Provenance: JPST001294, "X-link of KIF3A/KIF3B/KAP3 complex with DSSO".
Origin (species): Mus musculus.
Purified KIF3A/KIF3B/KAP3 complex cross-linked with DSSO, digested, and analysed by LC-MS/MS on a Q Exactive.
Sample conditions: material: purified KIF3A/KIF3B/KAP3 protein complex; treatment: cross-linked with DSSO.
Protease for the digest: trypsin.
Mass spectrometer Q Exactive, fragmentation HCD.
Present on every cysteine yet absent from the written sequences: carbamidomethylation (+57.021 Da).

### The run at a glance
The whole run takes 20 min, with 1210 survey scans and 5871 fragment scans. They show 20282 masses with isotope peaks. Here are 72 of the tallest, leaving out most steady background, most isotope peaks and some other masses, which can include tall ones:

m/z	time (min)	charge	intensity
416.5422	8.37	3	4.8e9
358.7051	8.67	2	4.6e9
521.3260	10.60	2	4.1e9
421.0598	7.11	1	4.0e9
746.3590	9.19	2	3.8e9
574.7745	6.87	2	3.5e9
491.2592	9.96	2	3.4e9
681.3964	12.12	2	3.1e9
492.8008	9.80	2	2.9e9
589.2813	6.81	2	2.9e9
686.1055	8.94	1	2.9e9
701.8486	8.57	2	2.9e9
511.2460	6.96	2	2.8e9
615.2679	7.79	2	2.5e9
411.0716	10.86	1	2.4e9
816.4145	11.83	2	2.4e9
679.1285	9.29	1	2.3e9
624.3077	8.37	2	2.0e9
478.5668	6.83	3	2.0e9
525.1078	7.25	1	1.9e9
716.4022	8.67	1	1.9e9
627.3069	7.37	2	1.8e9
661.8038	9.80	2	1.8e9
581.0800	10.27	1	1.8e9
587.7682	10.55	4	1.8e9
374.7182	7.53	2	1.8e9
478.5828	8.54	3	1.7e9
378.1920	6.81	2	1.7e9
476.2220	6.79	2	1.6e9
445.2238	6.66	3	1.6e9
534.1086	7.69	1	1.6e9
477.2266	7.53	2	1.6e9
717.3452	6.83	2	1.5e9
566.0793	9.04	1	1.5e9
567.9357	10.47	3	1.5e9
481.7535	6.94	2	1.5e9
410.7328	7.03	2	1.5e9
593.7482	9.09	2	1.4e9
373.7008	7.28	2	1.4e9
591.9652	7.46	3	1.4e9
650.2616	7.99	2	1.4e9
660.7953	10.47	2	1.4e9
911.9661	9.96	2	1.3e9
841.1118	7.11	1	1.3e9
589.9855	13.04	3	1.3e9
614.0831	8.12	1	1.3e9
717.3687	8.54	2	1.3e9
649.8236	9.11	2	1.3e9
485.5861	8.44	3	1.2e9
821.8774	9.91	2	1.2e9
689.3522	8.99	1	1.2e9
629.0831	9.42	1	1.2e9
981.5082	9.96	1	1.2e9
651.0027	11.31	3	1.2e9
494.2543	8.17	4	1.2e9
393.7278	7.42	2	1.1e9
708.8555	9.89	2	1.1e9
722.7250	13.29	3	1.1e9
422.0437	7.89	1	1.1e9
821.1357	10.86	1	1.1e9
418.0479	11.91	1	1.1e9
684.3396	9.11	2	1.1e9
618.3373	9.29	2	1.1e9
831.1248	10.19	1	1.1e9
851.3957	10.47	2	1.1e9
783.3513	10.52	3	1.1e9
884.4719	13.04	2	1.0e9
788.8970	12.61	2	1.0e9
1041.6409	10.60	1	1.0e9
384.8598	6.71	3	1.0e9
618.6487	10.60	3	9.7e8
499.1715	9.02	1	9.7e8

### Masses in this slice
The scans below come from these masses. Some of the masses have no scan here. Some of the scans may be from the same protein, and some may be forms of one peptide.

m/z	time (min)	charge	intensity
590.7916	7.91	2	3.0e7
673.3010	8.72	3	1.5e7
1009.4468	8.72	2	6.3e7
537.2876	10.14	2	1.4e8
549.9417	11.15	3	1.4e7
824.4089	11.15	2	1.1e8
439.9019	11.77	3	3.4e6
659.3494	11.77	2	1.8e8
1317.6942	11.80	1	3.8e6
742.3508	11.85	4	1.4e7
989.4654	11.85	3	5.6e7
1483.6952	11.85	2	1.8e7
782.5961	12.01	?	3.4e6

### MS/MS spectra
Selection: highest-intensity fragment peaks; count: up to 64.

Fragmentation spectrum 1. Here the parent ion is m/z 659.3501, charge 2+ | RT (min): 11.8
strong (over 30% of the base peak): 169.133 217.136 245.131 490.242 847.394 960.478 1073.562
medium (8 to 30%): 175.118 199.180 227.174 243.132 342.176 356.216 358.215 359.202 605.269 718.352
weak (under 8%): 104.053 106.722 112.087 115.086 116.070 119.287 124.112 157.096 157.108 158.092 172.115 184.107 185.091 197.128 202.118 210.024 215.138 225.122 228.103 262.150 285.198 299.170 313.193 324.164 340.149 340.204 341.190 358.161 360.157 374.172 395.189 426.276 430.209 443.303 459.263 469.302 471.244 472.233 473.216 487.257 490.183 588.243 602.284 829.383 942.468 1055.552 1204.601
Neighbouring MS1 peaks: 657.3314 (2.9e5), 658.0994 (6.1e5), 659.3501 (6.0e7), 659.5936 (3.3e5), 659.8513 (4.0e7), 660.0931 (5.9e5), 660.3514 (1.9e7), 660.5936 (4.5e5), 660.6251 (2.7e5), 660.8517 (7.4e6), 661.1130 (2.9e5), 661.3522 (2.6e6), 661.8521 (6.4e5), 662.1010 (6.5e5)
Leading candidate: IMLLELDMPSR
Est. probability: 99%
Competing matches: nothing close
Ion assignments: y4 (490.242) | a2 (217.136) | b2 (245.131) | y7 (847.394) | y8 (960.478) | y9 (1073.562) | y6 (718.352) | y3-NH3 (342.176) | y3 (359.202) | y5 (605.269) | internal-LL-CO (199.180) | b3 (358.215) | y1 (175.118) | internal-LL (227.174) | internal-LE (243.132) | internal-LLE (356.216) | y7-H2O (829.383) | immonium M (104.053) | y4-NH3 (473.216) | internal-LE-CO (215.138) | y10 (1204.601) | y4-H2O (472.233) | internal-MLLE (487.257) | internal-ELD-H2O (340.149) | internal-PS (185.091) | internal-ELD (358.161) | y1-NH3 (158.092) | y2 (262.150) | internal-LELD (471.244) | y5-NH3 (588.243) | immonium R-NH3 (112.087) | internal-LE-H2O (225.122) | y3-H2O (341.190) | internal-LDM (360.157) | y8-H2O (942.468) | internal-PS-CO (157.096) | y9-H2O (1055.552) | b3-H2O (340.204) | internal-LLEL (469.302) | y1-H2O (157.108)

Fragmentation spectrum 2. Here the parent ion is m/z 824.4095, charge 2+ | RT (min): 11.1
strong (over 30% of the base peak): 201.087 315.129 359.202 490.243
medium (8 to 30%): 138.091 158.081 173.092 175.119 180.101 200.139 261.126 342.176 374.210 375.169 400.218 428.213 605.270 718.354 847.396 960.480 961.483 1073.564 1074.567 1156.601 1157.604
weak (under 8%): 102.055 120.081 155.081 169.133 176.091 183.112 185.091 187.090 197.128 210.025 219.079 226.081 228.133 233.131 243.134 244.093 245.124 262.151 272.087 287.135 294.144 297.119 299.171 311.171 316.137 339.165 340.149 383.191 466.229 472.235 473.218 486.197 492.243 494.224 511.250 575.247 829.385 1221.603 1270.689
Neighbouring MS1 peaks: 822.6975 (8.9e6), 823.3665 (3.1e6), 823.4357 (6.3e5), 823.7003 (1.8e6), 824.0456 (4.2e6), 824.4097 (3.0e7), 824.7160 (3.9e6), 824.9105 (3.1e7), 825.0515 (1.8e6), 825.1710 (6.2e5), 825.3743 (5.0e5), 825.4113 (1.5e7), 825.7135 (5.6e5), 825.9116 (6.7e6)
Relative to scan 1, this peptide measures about 330.12 Da heavier. Recurring here: scan 1's y2, y3, y4, y5, y6, y7, y8 and y9. Moved by the same mass: scan 1's b2 to 575.247 (b5 here).
Leading candidate: AENIM[Oxidation]LLELDMPSR
Est. probability: 99%
Competing matches: nothing close
Ion assignments: y4 (490.243) | b2 (201.087) | b3 (315.129) | y3 (359.202) | y8 isotope (961.483) | y7 (847.396) | y8 (960.480) | a2 (173.092) | internal-NI-CO (200.139) | y3-NH3 (342.176) | y6 (718.354) | y1 (175.119) | y9 (1073.564) | internal-IM[Oxidation] (261.126) | y10-CH4SO (1156.601) | y5 (605.270) | a4 (400.218) | internal-NIM[Oxidation] (375.169) | b4 (428.213) | internal-IM[Oxidation]L (374.210) | internal-NI (228.133) | internal-IM[Oxidation]-CO (233.131) | internal-EN (244.093) | y4-NH3 (473.218) | immonium E (102.055) | internal-EN-H2O (226.081) | y7-H2O (829.385) | b5 (575.247) | y4-H2O (472.235) | internal-PS (185.091) | y2 (262.151) | b3-H2O (297.119) | a3 (287.135) | b5-CH4SO (511.250) | y2-NH3 (245.124) | internal-LE (243.134)

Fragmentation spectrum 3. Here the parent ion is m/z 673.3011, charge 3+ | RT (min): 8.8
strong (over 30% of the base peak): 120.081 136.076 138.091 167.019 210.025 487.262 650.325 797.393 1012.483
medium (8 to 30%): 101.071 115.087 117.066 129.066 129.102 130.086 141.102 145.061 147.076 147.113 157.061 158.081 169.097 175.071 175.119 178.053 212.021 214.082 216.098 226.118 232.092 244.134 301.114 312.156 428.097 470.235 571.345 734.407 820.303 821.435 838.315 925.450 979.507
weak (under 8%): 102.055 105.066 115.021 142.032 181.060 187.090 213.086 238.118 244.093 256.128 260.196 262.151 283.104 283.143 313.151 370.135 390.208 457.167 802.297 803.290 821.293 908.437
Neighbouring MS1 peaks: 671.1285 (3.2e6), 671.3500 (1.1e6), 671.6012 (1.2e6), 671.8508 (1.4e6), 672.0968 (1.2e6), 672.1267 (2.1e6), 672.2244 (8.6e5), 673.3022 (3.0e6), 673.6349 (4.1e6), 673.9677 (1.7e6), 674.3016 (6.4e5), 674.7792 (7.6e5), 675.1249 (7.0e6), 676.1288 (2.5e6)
Leading candidate: SGSSSSSSGNPASQFYPQSR
Est. probability: 99%
Competing matches: nothing close
Ion assignments: y4 (487.262) | y5 (650.325) | y6 (797.393) | y8 (1012.483) | immonium Y (136.076) | immonium F (120.081) | internal-SS-CO (147.076) | b3-H2O (214.082) | y1 (175.119) | b10 (838.315) | b2 (145.061) | internal-SS (175.071) | y4-NH3 (470.235) | internal-SS-H2O (157.061) | internal-SQ (216.098) | y4++ (244.134) | internal-PQ (226.118) | immonium Q (101.071) | y7 (925.450) | internal-PA (169.097) | internal-PA-CO (141.102) | b3 (232.092) | b10-H2O (820.303) | a2 (117.066) | b4-H2O (301.114) | y2 (262.151) | b10-NH3 (821.293) | internal-PQS (313.151) | internal-PAS (256.128) | internal-PAS-H2O (238.118) | y3 (390.208)

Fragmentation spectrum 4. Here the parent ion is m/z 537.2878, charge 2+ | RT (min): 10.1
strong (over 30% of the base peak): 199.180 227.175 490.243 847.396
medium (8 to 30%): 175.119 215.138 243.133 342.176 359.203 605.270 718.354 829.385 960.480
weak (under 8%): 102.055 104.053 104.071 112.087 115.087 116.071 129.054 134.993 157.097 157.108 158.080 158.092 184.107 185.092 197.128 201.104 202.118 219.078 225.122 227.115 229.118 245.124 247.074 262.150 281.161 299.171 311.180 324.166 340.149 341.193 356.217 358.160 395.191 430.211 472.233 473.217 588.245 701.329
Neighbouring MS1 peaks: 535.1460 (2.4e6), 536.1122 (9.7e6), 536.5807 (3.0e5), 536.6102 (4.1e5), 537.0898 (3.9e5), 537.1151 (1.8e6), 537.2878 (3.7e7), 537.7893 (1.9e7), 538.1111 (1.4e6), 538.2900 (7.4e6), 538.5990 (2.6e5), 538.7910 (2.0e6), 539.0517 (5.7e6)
Against scan 1, this peptide measures about 244.12 Da lighter. The peaks in common include that scan's y1, y2, y3, y4, y5, y6, y7 and y8.
Leading candidate: LLELDMPSR
Est. probability: 99%
Competing matches: nothing close
Ion assignments: y4 (490.243) | a2 (199.180) | y7 (847.396) | b2 (227.175) | y3 (359.203) | y6 (718.354) | y5 (605.270) | y3-NH3 (342.176) | y1 (175.119) | internal-LE-CO (215.138) | y7-H2O (829.385) | internal-LE (243.133) | y8 (960.480) | internal-ELD-H2O (340.149) | y4-NH3 (473.217) | b3 (356.217) | y4-H2O (472.233) | internal-LE-H2O (225.122) | internal-PS (185.092) | internal-ELD (358.160) | y2-NH3 (245.124) | immonium M (104.053) | y1-NH3 (158.092) | immonium E (102.055) | y2 (262.150) | y3-H2O (341.193) | immonium R-NH3 (112.087) | y5-NH3 (588.245) | internal-PS-CO (157.097) | internal-DM-CO (219.078) | y1-H2O (157.108) | internal-LD (229.118) | y6-NH3 (701.329) | internal-DM (247.074)

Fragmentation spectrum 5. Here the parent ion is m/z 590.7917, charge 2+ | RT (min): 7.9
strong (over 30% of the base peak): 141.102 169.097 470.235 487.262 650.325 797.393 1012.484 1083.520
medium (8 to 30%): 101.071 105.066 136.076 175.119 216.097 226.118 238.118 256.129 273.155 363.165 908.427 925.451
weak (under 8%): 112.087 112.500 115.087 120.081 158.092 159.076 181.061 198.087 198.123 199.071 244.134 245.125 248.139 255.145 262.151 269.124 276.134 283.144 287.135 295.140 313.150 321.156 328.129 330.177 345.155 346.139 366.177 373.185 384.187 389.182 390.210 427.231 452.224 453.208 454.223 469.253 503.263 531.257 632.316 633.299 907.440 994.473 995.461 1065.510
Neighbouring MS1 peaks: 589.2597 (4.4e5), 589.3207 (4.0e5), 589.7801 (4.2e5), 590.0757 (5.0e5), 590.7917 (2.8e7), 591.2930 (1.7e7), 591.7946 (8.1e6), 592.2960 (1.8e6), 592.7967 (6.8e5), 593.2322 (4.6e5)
Compared with scan 3, the neutral mass is about 837.31 Da lighter. Recurring here: that scan's y1, y2, y3, y4, y5, y6, y7 and y8.
Leading candidate: PASQFYPQSR
Est. probability: 99%
Competing matches: nothing close
Ion assignments: a2 (141.102) | y4 (487.262) | b2 (169.097) | y8 (1012.484) | y6 (797.393) | y5 (650.325) | y4-NH3 (470.235) | y9 (1083.520) | internal-PQ (226.118) | internal-SQ (216.097) | b3 (256.129) | y1 (175.119) | y7 (925.451) | y7-NH3 (908.427) | immonium Y (136.076) | immonium Q (101.071) | b3-H2O (238.118) | internal-SQF (363.165) | y5-NH3 (633.299) | b4 (384.187) | internal-PQS (313.150) | y2 (262.151) | b4-H2O (366.177) | internal-AS (159.076) | y8-NH3 (995.461) | y1-NH3 (158.092) | immonium F (120.081) | internal-PQ-CO (198.123) | y7-H2O++ (454.223) | y9-H2O (1065.510) | y3 (390.210) | internal-SQ-H2O (198.087) | a5 (503.263) | y8-H2O (994.473) | y7-H2O (907.440) | internal-ASQ (287.135) | b5 (531.257) | internal-SQF-H2O (345.155) | y5-H2O (632.316) | internal-YPQ (389.182) | internal-ASQ-H2O (269.124) | y2-NH3 (245.125) | internal-QF (276.134) | y3-NH3 (373.185) | y4-H2O (469.253) | immonium R-NH3 (112.087) | internal-PQS-H2O (295.140) | internal-QF-CO (248.139)

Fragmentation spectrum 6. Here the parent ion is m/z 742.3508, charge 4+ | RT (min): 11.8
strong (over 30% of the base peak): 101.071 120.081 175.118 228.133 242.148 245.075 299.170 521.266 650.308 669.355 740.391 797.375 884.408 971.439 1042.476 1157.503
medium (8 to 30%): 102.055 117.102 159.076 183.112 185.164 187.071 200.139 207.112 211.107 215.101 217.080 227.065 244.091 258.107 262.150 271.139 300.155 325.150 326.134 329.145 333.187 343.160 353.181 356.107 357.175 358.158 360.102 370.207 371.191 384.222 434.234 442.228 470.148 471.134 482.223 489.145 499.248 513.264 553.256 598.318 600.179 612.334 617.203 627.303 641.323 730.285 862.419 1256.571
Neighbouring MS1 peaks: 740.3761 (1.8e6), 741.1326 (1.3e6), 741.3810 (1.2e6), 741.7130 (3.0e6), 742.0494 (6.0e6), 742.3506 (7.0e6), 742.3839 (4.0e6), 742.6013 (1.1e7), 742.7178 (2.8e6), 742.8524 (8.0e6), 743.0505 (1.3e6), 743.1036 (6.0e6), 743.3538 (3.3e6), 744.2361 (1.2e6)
Leading candidate: VQAALDAALQDEDEIQVDASSFESTASR
Est. probability: 99%
Competing matches: nothing close
Ion assignments: y5 (521.266) | internal-DE (245.075) | y6 (650.308) | y9 (971.439) | immonium F (120.081) | y7 (797.375) | y8 (884.408) | b2 (228.133) | y11 (1157.503) | b8 (740.391) | immonium Q (101.071) | internal-LQ (242.148) | y10 (1042.476) | y1 (175.118) | b7 (669.355) | b3 (299.170) | internal-EIQ (371.191) | b2-NH3 (211.107) | y4 (434.234) | internal-DEDE (489.145) | y12 (1256.571) | internal-DE-H2O (227.065) | y2 (262.150) | immonium E (102.055) | y3 (333.187) | internal-DED (360.102) | b4 (370.207) | internal-DAA (258.107) | b6 (598.318) | internal-QD (244.091) | internal-VD (215.101) | internal-LQD (357.175) | internal-DA (187.071) | internal-AS (159.076) | b4-NH3 (353.181) | a2 (200.139) | internal-QAA (271.139) | internal-QVD (343.160) | internal-ES (217.080) | internal-QAAL (384.222) | internal-ALD (300.155) | internal-DEI (358.158)

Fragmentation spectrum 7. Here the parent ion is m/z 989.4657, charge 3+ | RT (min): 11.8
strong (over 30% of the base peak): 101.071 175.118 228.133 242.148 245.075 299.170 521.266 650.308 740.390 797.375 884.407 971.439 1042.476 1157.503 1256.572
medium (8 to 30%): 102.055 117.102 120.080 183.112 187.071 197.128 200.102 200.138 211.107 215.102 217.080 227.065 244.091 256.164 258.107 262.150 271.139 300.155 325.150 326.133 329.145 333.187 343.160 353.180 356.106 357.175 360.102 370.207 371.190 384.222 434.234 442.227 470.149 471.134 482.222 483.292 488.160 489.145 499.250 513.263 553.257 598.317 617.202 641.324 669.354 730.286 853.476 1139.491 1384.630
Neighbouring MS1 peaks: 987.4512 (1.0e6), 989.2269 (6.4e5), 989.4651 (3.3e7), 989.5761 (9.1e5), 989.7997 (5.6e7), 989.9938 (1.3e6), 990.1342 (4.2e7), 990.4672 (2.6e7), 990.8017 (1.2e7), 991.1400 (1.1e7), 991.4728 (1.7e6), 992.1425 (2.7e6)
Same neutral mass as scan 6, at another charge and at about the same time. Recurring here: scan 6's y5, y6, y7, y8, y9, y10, y11 and y12.
Leading candidate: VQAALDAALQDEDEIQVDASSFESTASR
Est. probability: 99%
Competing matches: nothing close
Ion assignments: y11 (1157.503) | y9 (971.439) | y5 (521.266) | b2 (228.133) | y8 (884.407) | y10 (1042.476) | internal-DE (245.075) | b3 (299.170) | y7 (797.375) | y6 (650.308) | y12 (1256.572) | internal-LQ (242.148) | y1 (175.118) | b8 (740.390) | immonium Q (101.071) | b2-NH3 (211.107) | y2 (262.150) | internal-EIQ (371.190) | y4 (434.234) | b4 (370.207) | y3 (333.187) | internal-DEDE (489.145) | internal-DAA (258.107) | a2 (200.138) | internal-DED (360.102) | internal-QAA (271.139) | y13 (1384.630) | internal-AAL (256.164) | b7 (669.354) | internal-DE-H2O (227.065) | internal-QA (200.102) | internal-QAAL (384.222) | b4-NH3 (353.180) | internal-QD (244.091) | immonium F (120.080) | internal-QDED (488.160) | immonium E (102.055) | internal-LQD (357.175) | b9 (853.476) | b5 (483.292) | internal-QVD (343.160) | internal-ES (217.080) | internal-DA (187.071) | internal-ALD (300.155) | b6 (598.317) | y11-H2O (1139.491) | internal-VD (215.102)

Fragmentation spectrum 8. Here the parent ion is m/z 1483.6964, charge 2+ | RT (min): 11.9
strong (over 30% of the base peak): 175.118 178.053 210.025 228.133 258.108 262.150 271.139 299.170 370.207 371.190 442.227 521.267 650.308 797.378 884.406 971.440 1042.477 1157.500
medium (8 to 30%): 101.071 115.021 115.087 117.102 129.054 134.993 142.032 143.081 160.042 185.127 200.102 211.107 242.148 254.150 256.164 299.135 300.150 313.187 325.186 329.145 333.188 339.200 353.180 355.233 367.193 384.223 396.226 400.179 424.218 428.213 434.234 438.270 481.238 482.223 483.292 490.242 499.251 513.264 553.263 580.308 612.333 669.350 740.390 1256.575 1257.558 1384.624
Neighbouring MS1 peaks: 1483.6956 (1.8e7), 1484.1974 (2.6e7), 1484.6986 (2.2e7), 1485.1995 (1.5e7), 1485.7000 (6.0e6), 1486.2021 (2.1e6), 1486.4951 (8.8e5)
Same neutral mass as scan 7, in a different charge state and at about the same time. The peaks in common include scan 7's y6, y7, y8, y9, y10, y11, y12 and y13.
Leading candidate: VQAALDAALQDEDEIQVDASSFESTASR
Est. probability: 99%
Competing matches: nothing close
Ion assignments: b3 (299.170) | b2 (228.133) | y5 (521.267) | y10 (1042.477) | y11 (1157.500) | internal-EIQ (371.190) | y1 (175.118) | internal-DAA (258.108) | y9 (971.440) | internal-QAA (271.139) | b4 (370.207) | y6 (650.308) | y2 (262.150) | y8 (884.406) | y7 (797.378) | internal-AAL (256.164) | internal-QA (200.102) | y3 (333.188) | b2-NH3 (211.107) | y13 (1384.624) | y12 (1256.575) | y4 (434.234) | b4-NH3 (353.180) | internal-QAAL (384.223) | b8 (740.390) | internal-LQ (242.148) | internal-AL (185.127) | b7 (669.350) | internal-AA (143.081) | internal-AA-CO (115.087) | b5 (483.292) | immonium Q (101.071) | internal-ALQD (428.213) | internal-ALQ (313.187) | b6-H2O (580.308)

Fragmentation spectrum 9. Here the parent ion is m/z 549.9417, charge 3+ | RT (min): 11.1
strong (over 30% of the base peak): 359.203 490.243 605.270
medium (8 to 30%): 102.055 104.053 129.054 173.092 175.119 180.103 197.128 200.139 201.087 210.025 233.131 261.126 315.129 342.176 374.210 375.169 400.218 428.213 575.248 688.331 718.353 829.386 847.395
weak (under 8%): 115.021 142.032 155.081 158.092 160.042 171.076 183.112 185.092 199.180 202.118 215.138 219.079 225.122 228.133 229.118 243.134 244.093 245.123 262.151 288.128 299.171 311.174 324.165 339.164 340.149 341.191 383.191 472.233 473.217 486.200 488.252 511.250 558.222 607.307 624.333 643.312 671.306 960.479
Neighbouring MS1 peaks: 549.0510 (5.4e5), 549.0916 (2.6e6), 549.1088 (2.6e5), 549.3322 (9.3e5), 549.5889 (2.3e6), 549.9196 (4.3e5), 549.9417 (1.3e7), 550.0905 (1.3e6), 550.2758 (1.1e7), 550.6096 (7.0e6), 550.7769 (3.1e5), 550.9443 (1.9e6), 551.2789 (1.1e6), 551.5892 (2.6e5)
The same neutral mass as scan 2, in a different charge state and at about the same time. Recurring here: that scan's y1, y2, y3, y4, y5, y6, y7 and y8.
Leading candidate: AENIM[Oxidation]LLELDMPSR
Est. probability: 99%
Competing matches: nothing close
Ion assignments: y4 (490.243) | y3 (359.203) | y5 (605.270) | y1 (175.119) | y7 (847.395) | y3-NH3 (342.176) | y6 (718.353) | immonium E (102.055) | a2 (173.092) | b5 (575.248) | b3 (315.129) | internal-IM[Oxidation] (261.126) | immonium M (104.053) | b4 (428.213) | b2 (201.087) | b6 (688.331) | internal-NIM[Oxidation] (375.169) | y3++ (180.103) | y7-H2O (829.386) | a4 (400.218) | internal-IM[Oxidation]L (374.210) | internal-NI-CO (200.139) | internal-IM[Oxidation]-CO (233.131) | b6-NH3 (671.306) | internal-LE-CO (215.138) | y4-NH3 (473.217) | b5-NH3 (558.222) | y2 (262.151) | y2-NH3 (245.123) | internal-PS (185.092) | internal-LE-H2O (225.122) | y3-H2O (341.191) | internal-LE (243.134) | y4-H2O (472.233) | y8 (960.479) | b6-CH4SO (624.333) | internal-LD (229.118) | y1-NH3 (158.092) | internal-NI (228.133) | b5-CH4SO (511.250) | internal-EN (244.093) | internal-NIM[Oxidation]L (488.252)

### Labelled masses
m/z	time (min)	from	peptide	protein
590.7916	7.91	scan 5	PASQFYPQSR	Kif3b
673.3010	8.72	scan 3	SGSSSSSSGNPASQFYPQSR	Kif3b
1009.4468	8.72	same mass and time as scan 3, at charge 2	SGSSSSSSGNPASQFYPQSR	Kif3b
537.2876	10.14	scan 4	LLELDMPSR	Kif3b
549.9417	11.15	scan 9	AENIM[Oxidation]LLELDMPSR	Kif3b
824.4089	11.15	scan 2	AENIM[Oxidation]LLELDMPSR	Kif3b
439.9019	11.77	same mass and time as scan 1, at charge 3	IMLLELDMPSR	Kif3b
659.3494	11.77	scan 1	IMLLELDMPSR	Kif3b
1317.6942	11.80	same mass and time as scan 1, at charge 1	IMLLELDMPSR	Kif3b
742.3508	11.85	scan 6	VQAALDAALQDEDEIQVDASSFESTASR	Kif3b
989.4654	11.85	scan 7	VQAALDAALQDEDEIQVDASSFESTASR	Kif3b
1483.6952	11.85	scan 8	VQAALDAALQDEDEIQVDASSFESTASR	Kif3b
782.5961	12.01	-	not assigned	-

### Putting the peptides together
- Scans 1, 2, 3, 4, 5, 6, 7, 8 and 9: 6 peptides of Kinesin-like protein KIF3B (Kif3b, Q61771). These scans cover residues 657-670, 684-711 and 723-742 of its 747 residues.